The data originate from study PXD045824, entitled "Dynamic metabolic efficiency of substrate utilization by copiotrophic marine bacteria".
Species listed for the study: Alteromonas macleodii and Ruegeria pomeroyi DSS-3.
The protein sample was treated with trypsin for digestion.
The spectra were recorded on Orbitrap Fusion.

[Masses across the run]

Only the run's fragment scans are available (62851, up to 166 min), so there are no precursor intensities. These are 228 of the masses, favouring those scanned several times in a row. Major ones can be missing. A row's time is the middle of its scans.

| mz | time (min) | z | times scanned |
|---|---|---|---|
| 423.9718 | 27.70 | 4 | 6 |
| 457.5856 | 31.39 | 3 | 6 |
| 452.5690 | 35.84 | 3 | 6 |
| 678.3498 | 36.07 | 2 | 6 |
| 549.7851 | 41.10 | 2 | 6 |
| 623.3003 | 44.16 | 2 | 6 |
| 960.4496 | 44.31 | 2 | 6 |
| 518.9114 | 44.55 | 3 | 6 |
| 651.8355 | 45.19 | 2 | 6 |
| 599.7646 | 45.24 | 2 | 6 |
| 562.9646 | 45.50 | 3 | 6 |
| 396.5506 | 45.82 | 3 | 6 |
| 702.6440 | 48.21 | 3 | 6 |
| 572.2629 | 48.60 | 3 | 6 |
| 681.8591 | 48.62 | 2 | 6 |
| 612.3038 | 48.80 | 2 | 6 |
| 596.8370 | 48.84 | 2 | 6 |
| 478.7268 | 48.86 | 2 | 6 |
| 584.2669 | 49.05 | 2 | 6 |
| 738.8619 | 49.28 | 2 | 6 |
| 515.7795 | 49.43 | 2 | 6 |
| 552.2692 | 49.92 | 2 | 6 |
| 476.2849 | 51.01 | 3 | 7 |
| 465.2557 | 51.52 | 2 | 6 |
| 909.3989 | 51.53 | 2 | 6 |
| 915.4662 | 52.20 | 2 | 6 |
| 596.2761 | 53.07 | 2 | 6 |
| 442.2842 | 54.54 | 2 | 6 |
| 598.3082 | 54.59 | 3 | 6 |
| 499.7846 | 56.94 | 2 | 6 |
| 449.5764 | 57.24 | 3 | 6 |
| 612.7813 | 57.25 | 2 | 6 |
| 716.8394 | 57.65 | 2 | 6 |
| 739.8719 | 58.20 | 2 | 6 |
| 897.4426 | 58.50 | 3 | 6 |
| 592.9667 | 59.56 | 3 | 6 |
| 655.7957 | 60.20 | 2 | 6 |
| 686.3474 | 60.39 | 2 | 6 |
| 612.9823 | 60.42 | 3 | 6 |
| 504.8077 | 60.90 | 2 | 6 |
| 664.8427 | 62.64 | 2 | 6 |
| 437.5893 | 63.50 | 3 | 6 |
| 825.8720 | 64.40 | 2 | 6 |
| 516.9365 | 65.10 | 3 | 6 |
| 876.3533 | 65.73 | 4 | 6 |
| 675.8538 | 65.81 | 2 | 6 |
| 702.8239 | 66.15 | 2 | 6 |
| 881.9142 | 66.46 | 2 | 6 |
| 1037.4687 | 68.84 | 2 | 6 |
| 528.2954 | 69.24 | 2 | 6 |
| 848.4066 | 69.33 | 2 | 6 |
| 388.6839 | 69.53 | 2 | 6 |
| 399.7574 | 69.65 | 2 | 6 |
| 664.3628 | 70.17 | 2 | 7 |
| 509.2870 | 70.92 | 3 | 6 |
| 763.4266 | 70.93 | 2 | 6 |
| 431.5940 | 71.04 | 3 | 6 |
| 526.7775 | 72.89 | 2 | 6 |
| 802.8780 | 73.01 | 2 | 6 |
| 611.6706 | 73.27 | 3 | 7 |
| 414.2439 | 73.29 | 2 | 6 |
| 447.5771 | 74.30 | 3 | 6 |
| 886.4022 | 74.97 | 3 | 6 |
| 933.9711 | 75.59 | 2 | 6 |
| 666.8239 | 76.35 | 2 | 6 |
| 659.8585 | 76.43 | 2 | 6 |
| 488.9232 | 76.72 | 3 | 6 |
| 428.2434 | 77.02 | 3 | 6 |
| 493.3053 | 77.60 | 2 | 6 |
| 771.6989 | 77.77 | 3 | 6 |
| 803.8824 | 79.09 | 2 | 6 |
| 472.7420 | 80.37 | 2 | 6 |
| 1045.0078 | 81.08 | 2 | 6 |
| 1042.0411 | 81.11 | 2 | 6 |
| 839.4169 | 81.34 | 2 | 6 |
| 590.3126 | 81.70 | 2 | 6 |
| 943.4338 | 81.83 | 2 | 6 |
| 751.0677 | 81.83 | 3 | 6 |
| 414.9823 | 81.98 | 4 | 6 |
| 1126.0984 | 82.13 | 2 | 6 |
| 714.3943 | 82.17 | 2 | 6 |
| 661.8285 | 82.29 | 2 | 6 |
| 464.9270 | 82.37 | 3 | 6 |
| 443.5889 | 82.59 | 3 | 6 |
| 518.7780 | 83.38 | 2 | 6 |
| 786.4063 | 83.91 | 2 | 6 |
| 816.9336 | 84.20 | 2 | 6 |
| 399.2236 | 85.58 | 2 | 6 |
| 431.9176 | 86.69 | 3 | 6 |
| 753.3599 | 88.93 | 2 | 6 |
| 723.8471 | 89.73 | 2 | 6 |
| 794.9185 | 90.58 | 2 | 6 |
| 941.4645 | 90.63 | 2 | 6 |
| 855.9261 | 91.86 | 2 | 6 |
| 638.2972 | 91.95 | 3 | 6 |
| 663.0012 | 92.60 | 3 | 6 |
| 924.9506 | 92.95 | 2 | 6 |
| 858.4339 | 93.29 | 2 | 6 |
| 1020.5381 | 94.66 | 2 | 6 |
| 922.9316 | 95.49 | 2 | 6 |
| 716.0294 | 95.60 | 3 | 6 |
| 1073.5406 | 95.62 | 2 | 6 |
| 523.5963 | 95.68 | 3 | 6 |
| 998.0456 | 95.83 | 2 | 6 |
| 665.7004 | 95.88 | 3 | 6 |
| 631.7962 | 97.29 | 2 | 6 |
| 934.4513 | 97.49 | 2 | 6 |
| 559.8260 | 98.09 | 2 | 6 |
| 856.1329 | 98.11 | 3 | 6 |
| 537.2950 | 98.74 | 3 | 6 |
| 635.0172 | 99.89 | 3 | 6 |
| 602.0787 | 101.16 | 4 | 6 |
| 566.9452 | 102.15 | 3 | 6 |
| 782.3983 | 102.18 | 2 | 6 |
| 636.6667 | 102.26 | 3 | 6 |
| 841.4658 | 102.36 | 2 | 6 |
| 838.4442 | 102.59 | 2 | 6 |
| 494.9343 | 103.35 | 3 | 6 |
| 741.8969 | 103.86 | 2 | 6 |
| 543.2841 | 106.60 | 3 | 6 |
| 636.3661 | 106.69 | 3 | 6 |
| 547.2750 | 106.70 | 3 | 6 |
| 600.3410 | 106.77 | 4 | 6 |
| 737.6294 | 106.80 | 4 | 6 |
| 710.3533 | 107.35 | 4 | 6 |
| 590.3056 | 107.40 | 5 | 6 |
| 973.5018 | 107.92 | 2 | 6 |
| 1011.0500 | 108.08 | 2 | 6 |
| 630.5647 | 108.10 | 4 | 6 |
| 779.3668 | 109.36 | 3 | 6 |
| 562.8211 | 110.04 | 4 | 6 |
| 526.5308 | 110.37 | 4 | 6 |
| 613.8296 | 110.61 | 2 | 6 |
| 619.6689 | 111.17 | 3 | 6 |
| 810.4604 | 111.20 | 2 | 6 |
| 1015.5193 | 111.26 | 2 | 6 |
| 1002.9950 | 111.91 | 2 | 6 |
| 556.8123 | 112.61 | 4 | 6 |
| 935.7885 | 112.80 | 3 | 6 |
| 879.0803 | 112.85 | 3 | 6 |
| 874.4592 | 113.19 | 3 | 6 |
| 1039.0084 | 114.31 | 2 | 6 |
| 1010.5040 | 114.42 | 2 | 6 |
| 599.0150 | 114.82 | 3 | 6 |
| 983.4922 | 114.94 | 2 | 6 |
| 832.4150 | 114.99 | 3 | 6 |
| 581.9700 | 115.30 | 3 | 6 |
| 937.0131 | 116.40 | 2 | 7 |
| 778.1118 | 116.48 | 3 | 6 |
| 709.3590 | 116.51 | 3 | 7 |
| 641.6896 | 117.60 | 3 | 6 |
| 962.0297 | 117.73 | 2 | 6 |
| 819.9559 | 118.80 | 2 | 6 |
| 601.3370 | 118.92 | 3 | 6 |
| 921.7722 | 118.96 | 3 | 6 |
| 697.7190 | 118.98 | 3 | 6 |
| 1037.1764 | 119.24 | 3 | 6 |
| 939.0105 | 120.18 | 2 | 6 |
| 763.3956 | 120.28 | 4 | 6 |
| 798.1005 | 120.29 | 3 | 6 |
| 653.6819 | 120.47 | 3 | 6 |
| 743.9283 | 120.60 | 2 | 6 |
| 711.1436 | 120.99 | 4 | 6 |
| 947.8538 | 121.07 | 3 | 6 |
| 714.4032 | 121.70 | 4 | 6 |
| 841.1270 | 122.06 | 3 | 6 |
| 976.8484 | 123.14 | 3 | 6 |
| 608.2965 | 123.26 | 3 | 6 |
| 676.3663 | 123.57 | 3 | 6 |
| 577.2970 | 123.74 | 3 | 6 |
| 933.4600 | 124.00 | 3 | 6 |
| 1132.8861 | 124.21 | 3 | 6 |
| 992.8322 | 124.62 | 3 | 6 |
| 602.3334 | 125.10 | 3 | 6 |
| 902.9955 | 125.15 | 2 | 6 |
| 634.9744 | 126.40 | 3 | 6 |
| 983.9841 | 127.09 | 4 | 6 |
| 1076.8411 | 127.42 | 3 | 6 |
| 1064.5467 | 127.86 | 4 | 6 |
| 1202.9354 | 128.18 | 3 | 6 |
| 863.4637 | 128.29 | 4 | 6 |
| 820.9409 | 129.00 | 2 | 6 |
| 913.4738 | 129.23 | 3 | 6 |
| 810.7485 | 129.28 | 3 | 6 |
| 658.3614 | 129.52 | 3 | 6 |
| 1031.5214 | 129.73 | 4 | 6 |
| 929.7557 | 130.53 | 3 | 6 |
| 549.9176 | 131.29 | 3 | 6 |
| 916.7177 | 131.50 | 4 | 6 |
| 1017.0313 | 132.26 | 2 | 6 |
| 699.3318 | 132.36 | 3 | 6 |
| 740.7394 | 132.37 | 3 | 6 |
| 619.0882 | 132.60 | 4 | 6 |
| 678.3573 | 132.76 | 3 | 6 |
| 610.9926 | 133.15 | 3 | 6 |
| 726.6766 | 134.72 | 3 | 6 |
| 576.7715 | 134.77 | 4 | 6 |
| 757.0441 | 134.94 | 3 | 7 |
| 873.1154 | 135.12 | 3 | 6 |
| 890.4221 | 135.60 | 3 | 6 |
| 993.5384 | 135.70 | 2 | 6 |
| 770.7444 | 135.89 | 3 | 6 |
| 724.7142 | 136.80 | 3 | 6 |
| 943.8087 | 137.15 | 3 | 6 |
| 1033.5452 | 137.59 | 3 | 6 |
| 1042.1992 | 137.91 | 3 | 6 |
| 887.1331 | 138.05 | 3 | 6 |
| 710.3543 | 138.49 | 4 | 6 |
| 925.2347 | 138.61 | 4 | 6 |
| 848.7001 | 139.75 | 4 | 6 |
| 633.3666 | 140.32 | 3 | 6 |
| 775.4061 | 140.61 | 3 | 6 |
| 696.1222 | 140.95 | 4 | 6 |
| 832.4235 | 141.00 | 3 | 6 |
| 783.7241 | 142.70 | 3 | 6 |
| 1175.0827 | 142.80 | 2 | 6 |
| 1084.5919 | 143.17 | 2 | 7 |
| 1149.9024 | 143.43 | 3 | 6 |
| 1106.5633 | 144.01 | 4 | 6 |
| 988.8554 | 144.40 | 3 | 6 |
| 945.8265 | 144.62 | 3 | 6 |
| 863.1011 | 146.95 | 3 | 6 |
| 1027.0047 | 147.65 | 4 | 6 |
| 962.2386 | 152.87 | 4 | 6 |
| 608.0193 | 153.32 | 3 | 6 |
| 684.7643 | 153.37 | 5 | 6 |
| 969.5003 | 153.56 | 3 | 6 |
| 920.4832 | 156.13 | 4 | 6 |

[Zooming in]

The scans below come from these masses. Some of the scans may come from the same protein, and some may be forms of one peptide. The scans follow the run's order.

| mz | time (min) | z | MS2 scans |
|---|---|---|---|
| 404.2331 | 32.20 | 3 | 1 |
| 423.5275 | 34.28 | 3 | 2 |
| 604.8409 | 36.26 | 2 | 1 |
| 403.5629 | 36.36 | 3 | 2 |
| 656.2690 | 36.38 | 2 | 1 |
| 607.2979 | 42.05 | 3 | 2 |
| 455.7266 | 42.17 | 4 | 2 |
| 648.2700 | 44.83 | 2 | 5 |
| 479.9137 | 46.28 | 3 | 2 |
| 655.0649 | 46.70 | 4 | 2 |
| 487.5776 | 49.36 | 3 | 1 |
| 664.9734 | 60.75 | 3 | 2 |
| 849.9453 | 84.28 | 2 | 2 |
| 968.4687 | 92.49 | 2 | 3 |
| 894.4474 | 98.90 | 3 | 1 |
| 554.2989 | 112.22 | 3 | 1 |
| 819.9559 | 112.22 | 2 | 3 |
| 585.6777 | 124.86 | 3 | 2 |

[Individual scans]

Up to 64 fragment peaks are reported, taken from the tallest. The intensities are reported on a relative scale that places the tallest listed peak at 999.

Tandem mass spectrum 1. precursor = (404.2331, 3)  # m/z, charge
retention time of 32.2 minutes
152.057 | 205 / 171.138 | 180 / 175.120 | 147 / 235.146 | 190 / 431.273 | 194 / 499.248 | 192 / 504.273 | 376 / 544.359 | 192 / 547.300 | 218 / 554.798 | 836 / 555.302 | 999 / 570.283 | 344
Proposed peptides:
1) RPMNAPLKQR (prob. 99%)
Peak identities: y1 at 175.120; y3 at 431.273; y4 at 544.359; b4 at 499.248; b5 at 570.283

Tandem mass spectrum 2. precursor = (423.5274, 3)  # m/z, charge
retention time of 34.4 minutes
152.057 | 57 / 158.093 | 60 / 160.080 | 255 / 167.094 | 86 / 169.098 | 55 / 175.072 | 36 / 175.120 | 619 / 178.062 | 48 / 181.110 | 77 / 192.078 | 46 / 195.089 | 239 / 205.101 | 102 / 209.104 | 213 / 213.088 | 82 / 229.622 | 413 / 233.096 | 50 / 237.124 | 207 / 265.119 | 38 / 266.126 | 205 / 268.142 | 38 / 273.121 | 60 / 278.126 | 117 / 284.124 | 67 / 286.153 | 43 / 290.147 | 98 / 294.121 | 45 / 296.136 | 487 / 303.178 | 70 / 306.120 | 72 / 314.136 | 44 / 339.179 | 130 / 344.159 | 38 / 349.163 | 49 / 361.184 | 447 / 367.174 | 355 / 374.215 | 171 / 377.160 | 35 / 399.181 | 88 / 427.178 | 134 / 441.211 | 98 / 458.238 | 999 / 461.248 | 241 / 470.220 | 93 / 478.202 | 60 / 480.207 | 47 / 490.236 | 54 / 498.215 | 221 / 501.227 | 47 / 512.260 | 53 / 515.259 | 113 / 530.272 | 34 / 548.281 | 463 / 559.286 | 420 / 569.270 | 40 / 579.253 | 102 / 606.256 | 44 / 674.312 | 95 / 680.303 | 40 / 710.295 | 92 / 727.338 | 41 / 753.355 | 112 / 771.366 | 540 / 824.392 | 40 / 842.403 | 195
Proposed peptides:
1) MTGHAPDTPADR (prob. 99%)
Peak identities: y1 at 175.120; y2 at 290.147; y3 at 361.184; y4 at 458.238; y4++ at 229.622; y5 at 559.286; y6 at 674.312; y7 at 771.366; y8 at 842.403; y9++ at 490.236; y11++ at 569.270; b2 at 233.096; b4 at 427.178; b5 at 498.215; b7 at 710.295; y1-NH3 at 158.093; y2-NH3 at 273.121; y3-NH3 at 344.159; y4-NH3 at 441.211; y7-H2O at 753.355; y8-H2O at 824.392; b5-H2O at 480.207; a2 at 205.101; a4 at 399.181; a5 at 470.220; internal-GH-CO at 167.094; internal-AP at 169.098; internal-HA-CO at 181.110; internal-GH at 195.089; internal-HA at 209.104; internal-PD at 213.088; internal-GHA at 266.126; internal-TGH-H2O at 278.126; internal-APD at 284.124; internal-TGH at 296.136; internal-PDT at 314.136; internal-TGHA at 367.174

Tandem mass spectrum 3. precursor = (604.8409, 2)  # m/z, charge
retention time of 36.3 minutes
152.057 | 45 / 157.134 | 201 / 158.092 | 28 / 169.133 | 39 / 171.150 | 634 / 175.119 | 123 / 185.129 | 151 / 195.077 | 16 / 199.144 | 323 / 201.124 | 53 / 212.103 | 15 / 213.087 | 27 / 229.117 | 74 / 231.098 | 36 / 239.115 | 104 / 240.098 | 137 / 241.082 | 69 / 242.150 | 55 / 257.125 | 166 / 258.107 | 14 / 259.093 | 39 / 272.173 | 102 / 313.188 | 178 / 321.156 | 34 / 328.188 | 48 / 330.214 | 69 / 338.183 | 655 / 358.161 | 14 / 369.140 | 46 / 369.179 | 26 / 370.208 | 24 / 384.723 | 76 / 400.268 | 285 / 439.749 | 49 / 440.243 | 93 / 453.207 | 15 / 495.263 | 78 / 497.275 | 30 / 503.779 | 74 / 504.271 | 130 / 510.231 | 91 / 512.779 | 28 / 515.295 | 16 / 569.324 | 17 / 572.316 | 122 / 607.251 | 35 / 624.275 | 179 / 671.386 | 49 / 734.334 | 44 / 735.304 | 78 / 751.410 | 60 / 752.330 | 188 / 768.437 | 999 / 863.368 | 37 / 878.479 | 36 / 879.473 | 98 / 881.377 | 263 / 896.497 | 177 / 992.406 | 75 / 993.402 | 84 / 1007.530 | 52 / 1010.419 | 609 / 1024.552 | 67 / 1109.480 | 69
Proposed peptides:
1) ALQQPVGDKPR (prob. 99%)
Peak identities: y1 at 175.119; y2 at 272.173; y3 at 400.268; y4 at 515.295; y5 at 572.316; y6 at 671.386; y7 at 768.437; y7++ at 384.723; y8 at 896.497; y9 at 1024.552; y9++ at 512.779; y10++ at 569.324; b2 at 185.129; b3 at 313.188; y1-NH3 at 158.092; y7-NH3 at 751.410; y8-H2O at 878.479; y8-NH3 at 879.473; y8-H2O++ at 439.749; y8-NH3++ at 440.243; y9-NH3 at 1007.530; y9-H2O++ at 503.779; y9-NH3++ at 504.271; a2 at 157.134; internal-LQ at 242.150; internal-QQ at 257.125; internal-PVGD at 369.179; internal-LQQ at 370.208; internal-PVGDK at 497.275
Another precursor seems to contribute: VVEEQNGDYR (2+), giving b2 at 199.144; b3 at 328.188; y2 at 338.183; y3 at 453.207; y4 at 510.231; y5 at 624.275; y6 at 752.330; y7 at 881.377; y8 at 1010.419

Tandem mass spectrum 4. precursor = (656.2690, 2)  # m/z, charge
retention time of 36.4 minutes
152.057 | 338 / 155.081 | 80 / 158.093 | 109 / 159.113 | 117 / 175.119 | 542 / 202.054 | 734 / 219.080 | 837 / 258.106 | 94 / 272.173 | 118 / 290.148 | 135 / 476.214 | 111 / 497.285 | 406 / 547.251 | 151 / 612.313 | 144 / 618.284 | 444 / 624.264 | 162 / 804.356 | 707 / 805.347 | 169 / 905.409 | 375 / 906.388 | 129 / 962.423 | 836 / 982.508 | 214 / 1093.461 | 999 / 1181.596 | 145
Proposed peptides:
1) AM[+15.9949]MGTGEAAGEDR (prob. 99%)
Peak identities: y1 at 175.119; y2 at 290.148; y4 at 476.214; y5 at 547.251; y6 at 618.284; y8 at 804.356; y9 at 905.409; y10 at 962.423; y11 at 1093.461; b2 at 219.080; y1-NH3 at 158.093; b2-CH4SO at 155.081
Another precursor seems to contribute: KAQELQDGPAPR (2+), giving y2 at 272.173; y5 at 497.285; y6 at 612.313; y9 at 982.508; y11 at 1181.596

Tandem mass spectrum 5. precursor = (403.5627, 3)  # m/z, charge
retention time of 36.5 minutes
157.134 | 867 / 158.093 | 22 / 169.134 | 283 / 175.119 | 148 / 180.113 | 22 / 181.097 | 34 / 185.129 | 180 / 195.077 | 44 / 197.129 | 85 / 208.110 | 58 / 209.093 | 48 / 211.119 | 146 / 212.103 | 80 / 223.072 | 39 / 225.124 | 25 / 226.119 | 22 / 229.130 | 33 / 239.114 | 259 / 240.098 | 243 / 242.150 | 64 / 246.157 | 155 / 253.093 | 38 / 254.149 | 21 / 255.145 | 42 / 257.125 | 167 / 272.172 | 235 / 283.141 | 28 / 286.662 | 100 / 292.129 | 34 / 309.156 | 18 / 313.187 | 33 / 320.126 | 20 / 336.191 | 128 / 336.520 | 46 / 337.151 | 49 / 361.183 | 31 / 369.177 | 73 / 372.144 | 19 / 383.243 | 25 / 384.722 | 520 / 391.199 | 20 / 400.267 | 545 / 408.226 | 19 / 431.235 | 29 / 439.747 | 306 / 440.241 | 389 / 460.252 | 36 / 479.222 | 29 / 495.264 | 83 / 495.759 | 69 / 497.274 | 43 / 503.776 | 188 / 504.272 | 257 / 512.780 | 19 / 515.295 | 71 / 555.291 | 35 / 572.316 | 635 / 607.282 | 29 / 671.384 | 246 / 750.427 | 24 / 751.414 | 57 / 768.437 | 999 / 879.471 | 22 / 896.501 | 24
The same neutral mass as scan 3, at another charge and at about the same time. Shared peaks include scan 3's y3, y4, y5, y6, y7, y7++, y8 and y9++.
Proposed peptides:
1) ALQQPVGDKPR (prob. 99%)
Peak identities: y1 at 175.119; y2 at 272.172; y3 at 400.267; y4 at 515.295; y5 at 572.316; y5++ at 286.662; y6 at 671.384; y7 at 768.437; y7++ at 384.722; y8 at 896.501; y9++ at 512.780; b2 at 185.129; b3 at 313.187; y1-NH3 at 158.093; y2-NH3 at 255.145; y3-NH3 at 383.243; y5-NH3 at 555.291; y7-H2O at 750.427; y7-NH3 at 751.414; y8-NH3 at 879.471; y8-H2O++ at 439.747; y8-NH3++ at 440.241; y9-H2O++ at 503.776; y9-NH3++ at 504.272; b9-H2O++ at 460.252; a2 at 157.134; internal-PV-CO at 169.134; internal-PV at 197.129; internal-QP at 226.119; internal-QQ-CO at 229.130; internal-LQ at 242.150; internal-PVG at 254.149; internal-QQ at 257.125; internal-PVGD at 369.177; internal-PVGDK at 497.274

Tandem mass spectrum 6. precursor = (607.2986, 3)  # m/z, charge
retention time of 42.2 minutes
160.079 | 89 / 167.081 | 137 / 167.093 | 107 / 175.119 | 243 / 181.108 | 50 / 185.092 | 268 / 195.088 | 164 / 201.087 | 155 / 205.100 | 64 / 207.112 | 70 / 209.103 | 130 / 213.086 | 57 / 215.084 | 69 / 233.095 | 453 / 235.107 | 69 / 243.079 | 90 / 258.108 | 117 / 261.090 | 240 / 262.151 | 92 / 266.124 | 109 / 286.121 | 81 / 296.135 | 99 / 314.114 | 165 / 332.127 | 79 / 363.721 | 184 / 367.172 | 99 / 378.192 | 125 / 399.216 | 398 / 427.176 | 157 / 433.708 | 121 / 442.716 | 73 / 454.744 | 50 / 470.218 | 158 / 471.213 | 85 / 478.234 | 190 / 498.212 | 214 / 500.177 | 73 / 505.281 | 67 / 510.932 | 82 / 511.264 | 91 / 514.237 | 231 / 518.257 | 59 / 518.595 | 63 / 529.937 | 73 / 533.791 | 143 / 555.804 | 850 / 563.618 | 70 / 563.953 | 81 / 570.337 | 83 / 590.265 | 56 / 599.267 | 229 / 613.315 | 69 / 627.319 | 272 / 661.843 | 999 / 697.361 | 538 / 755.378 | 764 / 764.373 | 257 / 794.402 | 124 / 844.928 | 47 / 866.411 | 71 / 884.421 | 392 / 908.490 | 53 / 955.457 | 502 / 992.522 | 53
Compared with scan 2, this peptide measures about 551.31 Da heavier. Recurring here: scan 2's b2, b4, b5 and y1. Shifted by that mass, divided by the ion's charge: scan 2's y4++ to 505.281 (y10++ here), y11++ to 844.928 (y17++ here).
Proposed peptides:
1) MTGHAPDTPADRGPAVAR (prob. 99%)
Peak identities: y1 at 175.119; y6 at 570.337; y7++ at 363.721; y10++ at 505.281; y11++ at 555.804; y12++ at 613.315; y13++ at 661.843; y14++ at 697.361; y15+++ at 510.932; y16++ at 794.402; y16+++ at 529.937; y17++ at 844.928; y17+++ at 563.618; b2 at 233.095; b4 at 427.176; b5 at 498.212; y10-NH3 at 992.522; b2-H2O at 215.084; a2 at 205.100; a5 at 470.218; internal-GHA at 266.124; internal-TGH at 296.135; internal-TGHA at 367.172; y15+++ M+1 at 511.264; y17+++ M+1 at 563.953

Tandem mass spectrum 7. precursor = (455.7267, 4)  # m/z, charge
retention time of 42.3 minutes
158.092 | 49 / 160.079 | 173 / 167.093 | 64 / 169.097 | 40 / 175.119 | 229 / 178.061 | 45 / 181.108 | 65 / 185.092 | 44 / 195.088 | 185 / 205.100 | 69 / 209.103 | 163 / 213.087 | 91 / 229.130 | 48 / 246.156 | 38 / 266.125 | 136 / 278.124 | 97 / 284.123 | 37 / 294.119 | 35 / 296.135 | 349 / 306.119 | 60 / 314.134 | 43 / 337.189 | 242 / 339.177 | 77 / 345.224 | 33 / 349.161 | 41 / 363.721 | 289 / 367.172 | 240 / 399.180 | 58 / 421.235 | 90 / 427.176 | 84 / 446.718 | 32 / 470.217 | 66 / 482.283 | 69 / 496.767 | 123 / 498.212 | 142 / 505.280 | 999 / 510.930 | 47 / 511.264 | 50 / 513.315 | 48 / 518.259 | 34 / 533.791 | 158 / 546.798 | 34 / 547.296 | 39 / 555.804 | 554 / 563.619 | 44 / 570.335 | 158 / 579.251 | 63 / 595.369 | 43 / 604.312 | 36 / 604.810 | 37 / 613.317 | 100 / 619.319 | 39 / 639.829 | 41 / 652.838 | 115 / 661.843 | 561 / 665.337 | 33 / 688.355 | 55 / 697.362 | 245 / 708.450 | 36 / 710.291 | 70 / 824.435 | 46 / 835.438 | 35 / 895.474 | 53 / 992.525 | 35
Same neutral mass as scan 6, in a different charge state and at about the same time. Shared peaks include scan 6's y7++, y10++, y11++, y12++, y13++, y14++, y15+++ and y17+++.
Proposed peptides:
1) MTGHAPDTPADRGPAVAR (prob. 99%)
Peak identities: y1 at 175.119; y2 at 246.156; y3 at 345.224; y5 at 513.315; y6 at 570.335; y7++ at 363.721; y8++ at 421.235; y10++ at 505.280; y10+++ at 337.189; y11++ at 555.804; y12++ at 613.317; y13++ at 661.843; y14++ at 697.362; y15+++ at 510.930; y17+++ at 563.619; b4 at 427.176; b5 at 498.212; b7 at 710.291; y1-NH3 at 158.092; y2-NH3 at 229.130; y8-NH3 at 824.435; y9-NH3 at 895.474; y10-NH3 at 992.525; y10-NH3++ at 496.767; y11-H2O++ at 546.798; y11-NH3++ at 547.296; y12-H2O++ at 604.312; y13-H2O++ at 652.838; y14-H2O++ at 688.355; a2 at 205.100; a4 at 399.180; a5 at 470.217; internal-GH-CO at 167.093; internal-AP at 169.097; internal-HA-CO at 181.108; internal-PD-CO at 185.092; internal-GH at 195.088; internal-HA at 209.103; internal-PD at 213.087; internal-GHA at 266.125; internal-TGH-H2O at 278.124; internal-APD at 284.123; internal-TGH at 296.135; internal-PDT at 314.134; internal-TGHA at 367.172; y15+++ M+1 at 511.264; y12-H2O++ M+1 at 604.810

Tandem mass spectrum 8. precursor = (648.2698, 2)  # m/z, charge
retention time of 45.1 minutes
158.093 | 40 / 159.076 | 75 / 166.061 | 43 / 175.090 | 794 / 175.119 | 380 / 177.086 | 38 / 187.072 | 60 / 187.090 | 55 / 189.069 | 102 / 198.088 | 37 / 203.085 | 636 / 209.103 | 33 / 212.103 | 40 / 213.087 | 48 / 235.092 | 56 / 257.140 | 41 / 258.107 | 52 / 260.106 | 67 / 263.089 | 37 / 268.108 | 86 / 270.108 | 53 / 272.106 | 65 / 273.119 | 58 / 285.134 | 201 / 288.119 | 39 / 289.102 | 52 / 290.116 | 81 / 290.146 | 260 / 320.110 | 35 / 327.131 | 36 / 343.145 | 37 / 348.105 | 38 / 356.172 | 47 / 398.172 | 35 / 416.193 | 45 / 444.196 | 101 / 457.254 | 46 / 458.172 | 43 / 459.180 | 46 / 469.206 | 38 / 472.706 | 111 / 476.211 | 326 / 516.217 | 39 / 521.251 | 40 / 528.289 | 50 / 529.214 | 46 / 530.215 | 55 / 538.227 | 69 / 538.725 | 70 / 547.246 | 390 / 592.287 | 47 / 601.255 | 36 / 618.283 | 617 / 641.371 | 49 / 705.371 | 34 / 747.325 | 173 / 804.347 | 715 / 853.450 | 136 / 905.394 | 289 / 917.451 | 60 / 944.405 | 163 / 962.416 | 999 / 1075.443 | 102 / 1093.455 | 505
Relative to scan 4, this peptide measures about 16.00 Da lighter. The peaks in common include that scan's y2, y4, y5, y6, y8, y9, y10 and y11. Shifted by that mass: scan 4's b2 to 203.085.
Proposed peptides:
1) AMMGTGEAAGEDR (prob. 99%)
Peak identities: y1 at 175.119; y2 at 290.146; y4 at 476.211; y5 at 547.246; y6 at 618.283; y7 at 747.325; y8 at 804.347; y9 at 905.394; y10 at 962.416; y11 at 1093.455; b2 at 203.085; y1-NH3 at 158.093; y2-NH3 at 273.119; y4-NH3 at 459.180; y5-NH3 at 530.215; y6-NH3 at 601.255; y9-H2O++ at 444.196; y10-H2O at 944.405; y10-H2O++ at 472.706; y11-H2O at 1075.443; y11-H2O++ at 538.227; a2 at 175.090; internal-GT at 159.076; internal-GE at 187.072; internal-MG at 189.069; internal-MM-CO at 235.092; internal-GEA at 258.107; internal-MM at 263.089; internal-TGE-H2O at 270.108; internal-MGT-H2O at 272.106; internal-TGE at 288.119; internal-MGT at 290.116; internal-MMG at 320.110; y11-H2O++ M+1 at 538.725

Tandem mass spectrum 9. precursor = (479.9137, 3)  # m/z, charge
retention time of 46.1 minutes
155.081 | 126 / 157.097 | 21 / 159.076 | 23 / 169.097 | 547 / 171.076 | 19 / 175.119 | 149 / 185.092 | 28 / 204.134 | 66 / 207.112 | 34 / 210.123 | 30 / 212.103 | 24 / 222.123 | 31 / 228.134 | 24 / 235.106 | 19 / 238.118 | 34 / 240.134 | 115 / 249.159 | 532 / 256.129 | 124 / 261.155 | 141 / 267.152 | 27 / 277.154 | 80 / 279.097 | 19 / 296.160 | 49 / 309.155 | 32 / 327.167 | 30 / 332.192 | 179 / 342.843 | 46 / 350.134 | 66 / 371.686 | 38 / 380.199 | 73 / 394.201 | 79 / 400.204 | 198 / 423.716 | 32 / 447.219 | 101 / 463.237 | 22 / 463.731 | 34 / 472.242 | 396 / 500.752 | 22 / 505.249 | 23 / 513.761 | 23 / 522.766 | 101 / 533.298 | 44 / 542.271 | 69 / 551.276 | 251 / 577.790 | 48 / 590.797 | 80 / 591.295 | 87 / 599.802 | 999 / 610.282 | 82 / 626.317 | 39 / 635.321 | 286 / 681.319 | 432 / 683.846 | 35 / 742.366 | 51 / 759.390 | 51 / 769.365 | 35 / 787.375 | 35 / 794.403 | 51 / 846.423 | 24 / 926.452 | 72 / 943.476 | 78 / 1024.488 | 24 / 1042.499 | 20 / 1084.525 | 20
Proposed peptides:
1) APAPGTPSPEAMRR (prob. 99%)
Peak identities: y1 at 175.119; y4 at 533.298; y4++ at 267.152; y6 at 759.390; y6++ at 380.199; y7 at 846.423; y7++ at 423.716; y8 at 943.476; y8++ at 472.242; y9++ at 522.766; y10++ at 551.276; y11++ at 599.802; y11+++ at 400.204; y12++ at 635.321; y13++ at 683.846; b2 at 169.097; b3 at 240.134; y6-NH3 at 742.366; y6-NH3++ at 371.686; y8-NH3 at 926.452; y8-H2O++ at 463.237; y8-NH3++ at 463.731; y9-H2O++ at 513.761; y10-NH3 at 1084.525; y10-H2O++ at 542.271; y11-H2O++ at 590.797; y11-NH3++ at 591.295; y12-H2O++ at 626.317; b3-H2O at 222.123; internal-PG at 155.081; internal-PS-CO at 157.097; internal-GT at 159.076; internal-PS at 185.092; internal-PGT-H2O at 238.118; internal-PGT at 256.129; internal-APGT at 327.167
Another precursor seems to contribute: YIAYDAGGK (2+), giving y2 at 204.134; y3 at 261.155; b2 at 277.154; y4 at 332.192; y5 at 447.219; y6 at 610.282; y7 at 681.319; y8 at 794.403

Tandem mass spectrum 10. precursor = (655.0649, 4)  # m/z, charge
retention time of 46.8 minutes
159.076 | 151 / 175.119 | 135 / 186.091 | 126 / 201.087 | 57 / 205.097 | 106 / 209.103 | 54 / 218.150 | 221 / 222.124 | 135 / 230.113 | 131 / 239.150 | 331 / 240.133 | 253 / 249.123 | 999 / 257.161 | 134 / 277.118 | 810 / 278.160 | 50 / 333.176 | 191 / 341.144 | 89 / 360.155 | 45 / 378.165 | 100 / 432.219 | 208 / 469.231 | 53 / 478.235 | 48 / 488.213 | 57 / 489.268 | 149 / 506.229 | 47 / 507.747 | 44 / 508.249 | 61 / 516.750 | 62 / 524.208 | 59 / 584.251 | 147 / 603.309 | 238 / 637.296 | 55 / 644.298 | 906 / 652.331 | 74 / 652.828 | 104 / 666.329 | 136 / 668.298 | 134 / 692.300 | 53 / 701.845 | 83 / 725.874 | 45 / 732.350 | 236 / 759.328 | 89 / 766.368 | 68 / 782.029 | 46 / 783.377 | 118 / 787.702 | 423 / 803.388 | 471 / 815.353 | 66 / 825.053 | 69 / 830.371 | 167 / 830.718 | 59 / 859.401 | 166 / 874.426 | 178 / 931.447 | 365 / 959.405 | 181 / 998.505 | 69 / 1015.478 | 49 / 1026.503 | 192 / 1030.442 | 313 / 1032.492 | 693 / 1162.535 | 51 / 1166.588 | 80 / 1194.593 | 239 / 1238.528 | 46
Proposed peptides:
1) KQPVMRPSDATAPAHAEADPDQER (prob. 90%)
Peak identities: y1 at 175.119; y3 at 432.219; y5 at 644.298; y6 at 759.328; y7 at 830.371; y8 at 959.405; y9 at 1030.442; y10++ at 584.251; y11 at 1238.528; y12++ at 668.298; y22+++ at 787.702; b2 at 257.161; b14++ at 725.874; b2-H2O at 239.150; b2-NH3 at 240.133; b11-NH3 at 1194.593; internal-PDQ at 341.144

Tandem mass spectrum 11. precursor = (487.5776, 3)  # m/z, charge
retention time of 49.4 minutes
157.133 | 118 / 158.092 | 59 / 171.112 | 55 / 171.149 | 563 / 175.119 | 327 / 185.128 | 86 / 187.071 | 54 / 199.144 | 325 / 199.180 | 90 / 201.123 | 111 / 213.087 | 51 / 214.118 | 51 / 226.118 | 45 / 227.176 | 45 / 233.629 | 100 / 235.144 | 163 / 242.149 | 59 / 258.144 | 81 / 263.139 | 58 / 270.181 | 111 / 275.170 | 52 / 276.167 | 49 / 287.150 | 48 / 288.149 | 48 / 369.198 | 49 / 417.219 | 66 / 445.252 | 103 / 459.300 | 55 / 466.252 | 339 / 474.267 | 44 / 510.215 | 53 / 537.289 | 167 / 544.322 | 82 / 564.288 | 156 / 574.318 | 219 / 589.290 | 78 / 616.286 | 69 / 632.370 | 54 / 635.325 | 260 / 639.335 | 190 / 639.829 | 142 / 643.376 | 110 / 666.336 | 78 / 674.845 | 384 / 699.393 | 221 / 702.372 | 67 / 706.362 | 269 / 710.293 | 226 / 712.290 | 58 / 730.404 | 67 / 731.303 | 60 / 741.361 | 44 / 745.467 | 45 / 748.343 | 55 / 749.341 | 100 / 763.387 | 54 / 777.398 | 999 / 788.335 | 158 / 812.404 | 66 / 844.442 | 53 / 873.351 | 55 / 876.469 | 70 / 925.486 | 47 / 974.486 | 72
Proposed peptides:
1) MRQAEDGVDALQK (prob. 90%)
Peak identities: y2 at 275.170; y5 at 574.318; y7 at 730.404; y9 at 974.486; b2 at 288.149; b5 at 616.286; b6 at 731.303; b7 at 788.335; y2-NH3 at 258.144
Another precursor seems to contribute: IAFRPNPEAPGHR (3+), giving y1 at 175.119; b2 at 185.128; y3 at 369.198; y4 at 466.252; y5 at 537.289; b6 at 699.393; y7 at 763.387; b8 at 925.486

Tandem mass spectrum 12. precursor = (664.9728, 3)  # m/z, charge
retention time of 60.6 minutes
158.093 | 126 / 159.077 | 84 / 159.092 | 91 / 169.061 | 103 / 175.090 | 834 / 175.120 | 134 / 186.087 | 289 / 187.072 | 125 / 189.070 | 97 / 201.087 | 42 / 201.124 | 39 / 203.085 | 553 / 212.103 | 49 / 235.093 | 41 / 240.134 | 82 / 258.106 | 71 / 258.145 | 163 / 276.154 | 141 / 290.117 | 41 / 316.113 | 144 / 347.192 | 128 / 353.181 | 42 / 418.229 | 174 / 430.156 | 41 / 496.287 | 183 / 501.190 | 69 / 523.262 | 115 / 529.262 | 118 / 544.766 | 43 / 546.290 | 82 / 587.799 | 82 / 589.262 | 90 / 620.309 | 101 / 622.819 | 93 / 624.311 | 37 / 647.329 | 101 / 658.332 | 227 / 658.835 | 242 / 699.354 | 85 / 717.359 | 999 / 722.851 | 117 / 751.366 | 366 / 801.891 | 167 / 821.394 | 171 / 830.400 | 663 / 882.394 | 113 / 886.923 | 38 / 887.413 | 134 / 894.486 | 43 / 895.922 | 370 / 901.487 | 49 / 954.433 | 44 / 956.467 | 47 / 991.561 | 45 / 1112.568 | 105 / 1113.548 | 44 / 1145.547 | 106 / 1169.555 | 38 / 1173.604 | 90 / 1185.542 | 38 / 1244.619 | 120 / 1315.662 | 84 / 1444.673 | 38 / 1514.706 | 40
Compared with scan 8, this peptide measures about 697.37 Da heavier. Shared peaks include that scan's b2. Moved by the same mass: that scan's y5 to 1244.619 (y12 here), y6 to 1315.662 (y13 here).
Proposed peptides:
1) AMMGTGEAAGEDRAVQAAEK (prob. 99%)
Peak identities: y2 at 276.154; y3 at 347.192; y4 at 418.229; y5 at 546.290; y12 at 1244.619; y12++ at 622.819; y13 at 1315.662; y13++ at 658.332; y14++ at 722.851; y15++ at 751.366; y16++ at 801.891; y17++ at 830.400; y18++ at 895.922; b2 at 203.085; y2-H2O at 258.145; y5-NH3 at 529.262; y17-H2O++ at 821.394; y18-H2O++ at 886.923; y18-NH3++ at 887.413; b3-H2O at 316.113; a2 at 175.090; internal-GT at 159.077; internal-GE-H2O at 169.061; internal-GE at 187.072; internal-MG at 189.070; internal-EA at 201.087; internal-GEA at 258.106; internal-MGT at 290.117; y13++ M+1 at 658.835

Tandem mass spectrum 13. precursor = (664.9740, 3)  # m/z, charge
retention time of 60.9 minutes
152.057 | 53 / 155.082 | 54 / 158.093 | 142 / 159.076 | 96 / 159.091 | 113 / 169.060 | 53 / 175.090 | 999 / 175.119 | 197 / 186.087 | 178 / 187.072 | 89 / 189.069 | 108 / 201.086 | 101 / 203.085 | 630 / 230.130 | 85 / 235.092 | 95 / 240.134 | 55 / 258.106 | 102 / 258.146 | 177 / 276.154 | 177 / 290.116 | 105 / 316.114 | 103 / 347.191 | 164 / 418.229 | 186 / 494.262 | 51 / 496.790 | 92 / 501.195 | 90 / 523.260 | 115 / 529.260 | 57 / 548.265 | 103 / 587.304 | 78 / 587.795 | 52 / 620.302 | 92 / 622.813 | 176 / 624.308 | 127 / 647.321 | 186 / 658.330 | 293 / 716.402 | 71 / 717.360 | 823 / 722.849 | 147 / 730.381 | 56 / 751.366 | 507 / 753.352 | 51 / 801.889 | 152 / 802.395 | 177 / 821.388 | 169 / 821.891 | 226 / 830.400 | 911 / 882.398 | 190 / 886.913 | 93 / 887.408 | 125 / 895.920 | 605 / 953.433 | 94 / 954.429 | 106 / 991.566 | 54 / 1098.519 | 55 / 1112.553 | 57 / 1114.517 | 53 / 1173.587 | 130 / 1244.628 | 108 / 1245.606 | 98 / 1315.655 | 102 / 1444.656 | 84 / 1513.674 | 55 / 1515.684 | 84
The same precursor as scan 12 and at about the same time. The peaks in common include scan 12's y12++, y13, y13++, y14++, y15++, y16++, y17++ and y18++.
Proposed peptides:
1) AMMGTGEAAGEDRAVQAAEK (prob. 99%)
Peak identities: y2 at 276.154; y3 at 347.191; y4 at 418.229; y7 at 716.402; y9++ at 494.262; y11 at 1173.587; y11++ at 587.304; y12 at 1244.628; y12++ at 622.813; y13 at 1315.655; y13++ at 658.330; y14++ at 722.849; y15++ at 751.366; y16++ at 801.889; y17++ at 830.400; y18++ at 895.920; b2 at 203.085; y2-H2O at 258.146; y5-NH3 at 529.260; y17-H2O++ at 821.388; y17-NH3++ at 821.891; y18-H2O++ at 886.913; y18-NH3++ at 887.408; b3-H2O at 316.114; a2 at 175.090; internal-GT at 159.076; internal-GE-H2O at 169.060; internal-GE at 187.072; internal-MG at 189.069; internal-EA at 201.086; internal-GEA at 258.106; internal-MGT at 290.116; y16++ M+1 at 802.395

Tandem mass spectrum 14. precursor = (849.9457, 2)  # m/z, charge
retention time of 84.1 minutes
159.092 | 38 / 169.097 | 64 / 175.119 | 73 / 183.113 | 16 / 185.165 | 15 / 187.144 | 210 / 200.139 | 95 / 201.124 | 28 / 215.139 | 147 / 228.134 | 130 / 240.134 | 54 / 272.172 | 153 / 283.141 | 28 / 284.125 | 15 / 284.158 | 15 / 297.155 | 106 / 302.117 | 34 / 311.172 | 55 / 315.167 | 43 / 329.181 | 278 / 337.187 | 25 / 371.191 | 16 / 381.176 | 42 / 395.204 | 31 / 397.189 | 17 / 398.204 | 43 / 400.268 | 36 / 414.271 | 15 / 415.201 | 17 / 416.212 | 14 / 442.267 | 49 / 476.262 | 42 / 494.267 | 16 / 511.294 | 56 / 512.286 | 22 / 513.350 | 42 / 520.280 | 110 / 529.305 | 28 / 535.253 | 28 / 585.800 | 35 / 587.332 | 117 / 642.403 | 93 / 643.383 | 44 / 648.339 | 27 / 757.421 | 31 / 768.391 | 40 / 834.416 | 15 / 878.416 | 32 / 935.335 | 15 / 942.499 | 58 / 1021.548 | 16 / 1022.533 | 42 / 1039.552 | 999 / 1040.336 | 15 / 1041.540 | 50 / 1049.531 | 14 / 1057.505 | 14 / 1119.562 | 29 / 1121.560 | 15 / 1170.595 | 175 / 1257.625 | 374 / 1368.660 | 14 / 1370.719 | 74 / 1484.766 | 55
Proposed peptides:
1) TLNLSMPGQDELKPR (prob. 99%)
Peak identities: y1 at 175.119; y2 at 272.172; y3 at 400.268; y4 at 513.350; y5 at 642.403; y6 at 757.421; y8 at 942.499; y9 at 1039.552; y9++ at 520.280; y10 at 1170.595; y10++ at 585.800; y11 at 1257.625; y12 at 1370.719; y13 at 1484.766; b2 at 215.139; b3 at 329.181; b4 at 442.267; b5 at 529.305; b10 at 1057.505; y9-H2O at 1021.548; y9-NH3 at 1022.533; b3-H2O at 311.172; b5-H2O at 511.294; a2 at 187.144; a4 at 414.271; internal-LS-H2O at 183.113; internal-LN-CO at 200.139; internal-LS at 201.124; internal-LN at 228.134; internal-PGQ at 283.141; internal-NLS-H2O at 297.155; internal-NLS at 315.167

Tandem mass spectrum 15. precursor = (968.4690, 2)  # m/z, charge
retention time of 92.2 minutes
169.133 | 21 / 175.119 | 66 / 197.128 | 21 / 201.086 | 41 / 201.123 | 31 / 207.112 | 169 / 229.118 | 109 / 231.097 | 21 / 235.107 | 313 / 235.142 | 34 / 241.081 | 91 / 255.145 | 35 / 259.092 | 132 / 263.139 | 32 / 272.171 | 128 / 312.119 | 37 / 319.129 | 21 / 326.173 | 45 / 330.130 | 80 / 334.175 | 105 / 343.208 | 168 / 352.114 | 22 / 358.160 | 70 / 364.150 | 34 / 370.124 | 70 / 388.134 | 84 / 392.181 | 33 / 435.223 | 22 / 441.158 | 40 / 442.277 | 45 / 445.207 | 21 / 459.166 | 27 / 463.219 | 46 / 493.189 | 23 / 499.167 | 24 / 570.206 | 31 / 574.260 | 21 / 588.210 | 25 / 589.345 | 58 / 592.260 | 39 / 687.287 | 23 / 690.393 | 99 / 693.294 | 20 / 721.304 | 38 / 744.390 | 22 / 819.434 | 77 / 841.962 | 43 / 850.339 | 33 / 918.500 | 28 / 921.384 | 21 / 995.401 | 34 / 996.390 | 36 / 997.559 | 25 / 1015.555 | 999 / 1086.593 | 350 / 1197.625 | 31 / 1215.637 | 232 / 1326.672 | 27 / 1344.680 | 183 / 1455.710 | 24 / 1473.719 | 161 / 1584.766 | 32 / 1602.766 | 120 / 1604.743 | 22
Proposed peptides:
1) AYVEEEEAPVETFVAPR (prob. 99%)
Peak identities: y1 at 175.119; y2 at 272.171; y3 at 343.208; y4 at 442.277; y5 at 589.345; y6 at 690.393; y7 at 819.434; y8 at 918.500; y9 at 1015.555; y10 at 1086.593; y11 at 1215.637; y12 at 1344.680; y13 at 1473.719; y14 at 1602.766; b2 at 235.107; b3 at 334.175; b4 at 463.219; b5 at 592.260; b6 at 721.304; b7 at 850.339; b8 at 921.384; y2-NH3 at 255.145; y11-H2O at 1197.625; y12-H2O at 1326.672; y13-H2O at 1455.710; y14-H2O at 1584.766; b4-H2O at 445.207; a2 at 207.112; a4 at 435.223; internal-PV-CO at 169.133; internal-PV at 197.128; internal-EA at 201.086; internal-VE-CO at 201.123; internal-VE at 229.118; internal-ET at 231.097; internal-YV-CO at 235.142; internal-EE-H2O at 241.081; internal-EE at 259.092; internal-YV at 263.139; internal-EEA-H2O at 312.119; internal-PVE at 326.173; internal-EEA at 330.130; internal-VEE at 358.160; internal-EEE-H2O at 370.124; internal-EEE at 388.134; internal-YVE at 392.181

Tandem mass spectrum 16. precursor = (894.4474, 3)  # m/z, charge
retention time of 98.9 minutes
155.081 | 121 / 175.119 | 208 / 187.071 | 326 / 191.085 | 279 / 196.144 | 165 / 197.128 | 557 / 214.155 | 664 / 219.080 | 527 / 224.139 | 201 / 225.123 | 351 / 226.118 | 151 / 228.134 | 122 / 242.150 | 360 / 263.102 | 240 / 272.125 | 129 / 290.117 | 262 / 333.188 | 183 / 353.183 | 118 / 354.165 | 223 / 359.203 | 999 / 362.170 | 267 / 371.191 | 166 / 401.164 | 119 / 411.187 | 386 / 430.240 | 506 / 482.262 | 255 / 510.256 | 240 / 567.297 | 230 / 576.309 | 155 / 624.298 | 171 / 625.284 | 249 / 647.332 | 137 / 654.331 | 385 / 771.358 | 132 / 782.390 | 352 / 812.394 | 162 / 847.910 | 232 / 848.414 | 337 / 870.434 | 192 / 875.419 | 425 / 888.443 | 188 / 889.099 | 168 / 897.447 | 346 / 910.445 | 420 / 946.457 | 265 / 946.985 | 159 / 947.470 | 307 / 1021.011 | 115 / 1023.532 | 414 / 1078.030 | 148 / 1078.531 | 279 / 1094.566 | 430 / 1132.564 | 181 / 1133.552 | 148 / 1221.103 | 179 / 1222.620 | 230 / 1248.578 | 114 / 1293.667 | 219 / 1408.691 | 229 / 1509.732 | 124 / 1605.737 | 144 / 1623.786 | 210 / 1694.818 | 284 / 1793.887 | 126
Proposed peptides:
1) QLEGVDFVVANTDAQALQQSHAPSR (prob. 99%)
Peak identities: y1 at 175.119; y3 at 359.203; y4 at 430.240; y5 at 567.297; y6 at 654.331; y7 at 782.390; y8 at 910.445; y9 at 1023.532; y10 at 1094.566; y11 at 1222.620; y12 at 1293.667; y12++ at 647.332; y13 at 1408.691; y14 at 1509.732; y15 at 1623.786; y15++ at 812.394; y16 at 1694.818; y16++ at 847.910; y17 at 1793.887; y17++ at 897.447; y18++ at 946.985; y20++ at 1078.030; b2 at 242.150; b3 at 371.191; b8 at 888.443; b2-H2O at 224.139; b2-NH3 at 225.123; b3-H2O at 353.183; b3-NH3 at 354.165; b4-NH3 at 411.187; b5-NH3 at 510.256; b6-H2O at 624.298; b6-NH3 at 625.284; b7-H2O at 771.358; b8-H2O at 870.434; a2 at 214.155; internal-EG at 187.071; internal-DF at 263.102; internal-GVD at 272.125; internal-VDF at 362.170; internal-EGVD at 401.164; y16++ M+1 at 848.414; y20++ M+1 at 1078.531
Another precursor seems to contribute: M[+15.9949]AASAADVINLDLEDSVAPSDKDSAR (3+), giving b2 at 219.080; b3 at 290.117; y3 at 333.188; y5 at 576.309; y8 at 875.419; y9 at 946.457; y11 at 1132.564

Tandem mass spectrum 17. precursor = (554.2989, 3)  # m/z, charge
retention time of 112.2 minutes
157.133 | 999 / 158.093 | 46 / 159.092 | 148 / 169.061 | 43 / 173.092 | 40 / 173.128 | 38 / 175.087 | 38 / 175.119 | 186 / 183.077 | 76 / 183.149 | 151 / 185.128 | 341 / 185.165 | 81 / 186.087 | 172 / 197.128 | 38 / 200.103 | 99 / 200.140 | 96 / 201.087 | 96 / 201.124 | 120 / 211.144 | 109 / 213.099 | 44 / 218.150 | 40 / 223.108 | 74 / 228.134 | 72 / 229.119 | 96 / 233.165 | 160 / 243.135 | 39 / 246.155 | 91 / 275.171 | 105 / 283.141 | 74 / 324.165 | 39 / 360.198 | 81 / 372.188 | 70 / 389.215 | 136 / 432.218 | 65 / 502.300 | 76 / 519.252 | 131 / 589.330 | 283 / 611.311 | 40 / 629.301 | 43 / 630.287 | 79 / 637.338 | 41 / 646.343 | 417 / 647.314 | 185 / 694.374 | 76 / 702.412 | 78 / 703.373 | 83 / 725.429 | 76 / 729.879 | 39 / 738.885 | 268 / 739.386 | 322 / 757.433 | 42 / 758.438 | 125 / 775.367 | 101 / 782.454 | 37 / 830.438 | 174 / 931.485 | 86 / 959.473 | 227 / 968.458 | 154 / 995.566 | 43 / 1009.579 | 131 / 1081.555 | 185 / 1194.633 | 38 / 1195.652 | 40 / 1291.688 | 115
Proposed peptides:
1) AIANPLLDEISLNGAK plus a sodium ion in place of a proton (+21.982 Da), site not determined (prob. 90%)
Peak identities: y2 at 218.150; y3 at 275.171; y4 at 389.215; y5 at 502.300; y6 at 589.330; y7 at 702.412; y9 at 968.458; y10 at 1081.555; y11 at 1194.633; y12 at 1291.688; y12++ at 646.343; y13++ at 703.373; y14++ at 738.885; b2 at 185.128; b9 at 959.473; y2-H2O at 200.140; y2-NH3 at 201.124; y4-NH3 at 372.188; y12-H2O++ at 637.338; y13-H2O++ at 694.374; y14-H2O++ at 729.879; a2 at 157.133; a9 at 931.485; internal-AN-CO at 158.093; internal-PL-CO at 183.149; internal-AN at 186.087; internal-PL at 211.144; internal-LN at 228.134; internal-LD at 229.119; internal-ANP at 283.141; y14++ M+1 at 739.386

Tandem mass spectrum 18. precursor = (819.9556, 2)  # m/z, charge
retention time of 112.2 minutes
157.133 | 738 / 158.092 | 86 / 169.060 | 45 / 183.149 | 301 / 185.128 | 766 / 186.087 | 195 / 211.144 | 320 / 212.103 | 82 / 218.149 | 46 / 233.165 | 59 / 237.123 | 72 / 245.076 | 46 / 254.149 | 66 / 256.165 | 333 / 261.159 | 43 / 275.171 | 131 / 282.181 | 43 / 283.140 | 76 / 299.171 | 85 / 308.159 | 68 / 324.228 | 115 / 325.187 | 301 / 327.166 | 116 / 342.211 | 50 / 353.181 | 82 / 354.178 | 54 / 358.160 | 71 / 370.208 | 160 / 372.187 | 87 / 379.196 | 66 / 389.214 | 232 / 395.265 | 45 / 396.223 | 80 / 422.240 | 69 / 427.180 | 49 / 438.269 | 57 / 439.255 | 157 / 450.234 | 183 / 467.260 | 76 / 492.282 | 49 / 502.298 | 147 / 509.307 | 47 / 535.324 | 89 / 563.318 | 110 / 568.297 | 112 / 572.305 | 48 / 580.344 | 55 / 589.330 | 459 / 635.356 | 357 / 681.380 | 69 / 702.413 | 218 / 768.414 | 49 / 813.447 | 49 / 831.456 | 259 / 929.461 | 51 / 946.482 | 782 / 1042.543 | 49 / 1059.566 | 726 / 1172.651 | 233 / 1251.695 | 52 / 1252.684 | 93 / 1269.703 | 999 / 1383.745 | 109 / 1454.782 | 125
Relative to scan 17, the neutral mass is about 21.98 Da lighter. Recurring here: that scan's b2, y2, y3, y4, y5, y6 and y7. Shifted by that mass, divided by the ion's charge: scan 17's y9 to 946.482, y10 to 1059.566, y11 to 1172.651, y12 to 1269.703, y12++ to 635.356.
Proposed peptides:
1) AIANPLLDEISLNGAK (prob. 99%)
Peak identities: y2 at 218.149; y3 at 275.171; y4 at 389.214; y5 at 502.298; y6 at 589.330; y7 at 702.413; y8 at 831.456; y9 at 946.482; y10 at 1059.566; y11 at 1172.651; y12 at 1269.703; y12++ at 635.356; y13 at 1383.745; y14 at 1454.782; b2 at 185.128; b3 at 256.165; b4 at 370.208; b5 at 467.260; b6 at 580.344; y4-NH3 at 372.187; y6-NH3 at 572.305; y8-H2O at 813.447; y9-NH3 at 929.461; y10-NH3 at 1042.543; y12-H2O at 1251.695; y12-NH3 at 1252.684; b4-NH3 at 353.181; b5-NH3 at 450.234; b6-NH3 at 563.318; a2 at 157.133; a4 at 342.211; internal-AN-CO at 158.092; internal-PL-CO at 183.149; internal-AN at 186.087; internal-PL at 211.144; internal-NP at 212.103; internal-DE at 245.076; internal-ANP at 283.140; internal-IAN at 299.171; internal-PLL at 324.228; internal-NPL at 325.187; internal-LDE at 358.160; internal-IANP at 396.223; internal-NPLL at 438.269; internal-PLLD at 439.255; internal-PLLDE at 568.297; internal-PLLDEI at 681.380

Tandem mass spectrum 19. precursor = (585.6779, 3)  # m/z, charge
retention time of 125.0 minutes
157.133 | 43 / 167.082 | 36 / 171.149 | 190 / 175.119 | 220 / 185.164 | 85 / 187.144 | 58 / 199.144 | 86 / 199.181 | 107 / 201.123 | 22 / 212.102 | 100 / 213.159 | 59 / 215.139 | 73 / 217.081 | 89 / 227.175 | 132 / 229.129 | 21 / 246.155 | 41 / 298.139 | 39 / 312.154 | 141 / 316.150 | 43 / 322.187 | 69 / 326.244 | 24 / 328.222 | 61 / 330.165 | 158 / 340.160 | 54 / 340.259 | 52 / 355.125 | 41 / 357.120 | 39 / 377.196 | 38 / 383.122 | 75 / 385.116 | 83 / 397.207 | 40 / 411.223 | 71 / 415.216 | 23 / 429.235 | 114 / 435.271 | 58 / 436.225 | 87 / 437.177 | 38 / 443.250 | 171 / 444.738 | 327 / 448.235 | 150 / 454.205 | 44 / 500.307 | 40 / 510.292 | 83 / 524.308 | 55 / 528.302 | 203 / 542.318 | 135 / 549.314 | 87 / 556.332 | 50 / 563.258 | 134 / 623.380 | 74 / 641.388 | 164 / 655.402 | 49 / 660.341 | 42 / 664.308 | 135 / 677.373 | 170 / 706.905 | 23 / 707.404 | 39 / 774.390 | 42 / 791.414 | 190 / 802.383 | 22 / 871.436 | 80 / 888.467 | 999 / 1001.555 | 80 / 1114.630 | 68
Proposed peptides:
1) VVDTLIIIPNQNLFR (prob. 99%)
Peak identities: y1 at 175.119; y2 at 322.187; y3 at 435.271; y4 at 549.314; y5 at 677.373; y6 at 791.414; y7 at 888.467; y7++ at 444.738; y8 at 1001.555; y9 at 1114.630; b2 at 199.144; b4 at 415.216; b5 at 528.302; b6 at 641.388; y5-NH3 at 660.341; y6-NH3 at 774.390; y7-NH3 at 871.436; y7-NH3++ at 436.225; b4-H2O at 397.207; b5-H2O at 510.292; b6-H2O at 623.380; a2 at 171.149; a5 at 500.307; internal-TL-CO at 187.144; internal-LI-CO at 199.181; internal-PN at 212.102; internal-TL at 215.139; internal-DT at 217.081; internal-LI at 227.175; internal-VDT-H2O at 298.139; internal-DTL-H2O at 312.154; internal-VDT at 316.150; internal-TLI at 328.222; internal-DTL at 330.165; internal-PNQ at 340.160; internal-LII at 340.259; internal-VDTL at 429.235; internal-DTLI at 443.250; internal-PNQN at 454.205

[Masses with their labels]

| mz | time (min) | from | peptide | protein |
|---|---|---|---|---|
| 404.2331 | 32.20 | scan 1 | RPMNAPLKQR | ftsZ |
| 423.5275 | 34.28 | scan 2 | MTGHAPDTPADR | ftsZ |
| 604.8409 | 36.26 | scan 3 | ALQQPVGDKPR | ftsZ |
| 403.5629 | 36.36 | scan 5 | ALQQPVGDKPR | ftsZ |
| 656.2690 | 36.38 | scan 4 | AM[+15.9949]MGTGEAAGEDR | ftsZ |
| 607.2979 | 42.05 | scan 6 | MTGHAPDTPADRGPAVAR | ftsZ |
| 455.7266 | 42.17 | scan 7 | MTGHAPDTPADRGPAVAR | ftsZ |
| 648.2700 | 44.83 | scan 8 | AMMGTGEAAGEDR | ftsZ |
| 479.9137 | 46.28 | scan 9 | APAPGTPSPEAMRR | ftsZ |
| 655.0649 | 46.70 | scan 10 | KQPVMRPSDATAPAHAEADPDQER | ftsZ |
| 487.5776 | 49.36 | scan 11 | MRQAEDGVDALQK | ftsZ |
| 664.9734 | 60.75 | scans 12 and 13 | AMMGTGEAAGEDRAVQAAEK | ftsZ |
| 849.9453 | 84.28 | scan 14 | TLNLSMPGQDELKPR | ftsZ |
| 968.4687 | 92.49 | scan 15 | AYVEEEEAPVETFVAPR | ftsZ |
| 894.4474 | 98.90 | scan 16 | QLEGVDFVVANTDAQALQQSHAPSR | ftsZ |
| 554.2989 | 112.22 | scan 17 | AIANPLLDEISLNGAK, carrying a sodium ion in place of a proton (+21.982 Da) at an undetermined site | ftsZ |
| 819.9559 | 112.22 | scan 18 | AIANPLLDEISLNGAK | ftsZ |
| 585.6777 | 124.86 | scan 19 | VVDTLIIIPNQNLFR | ftsZ |

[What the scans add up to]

- Scans 1, 2, 3, 4, 5, 6, 7, 8, 9, 10, 11, 12, 13, 14, 15, 16, 17, 18 and 19: 14 peptides of Cell division protein FtsZ (ftsZ, Q5LU54). These scans cover residues 2-16, 37-61, 147-174, 227-262, 333-342, 421-451, 469-479 and 489-530 of its 542 residues.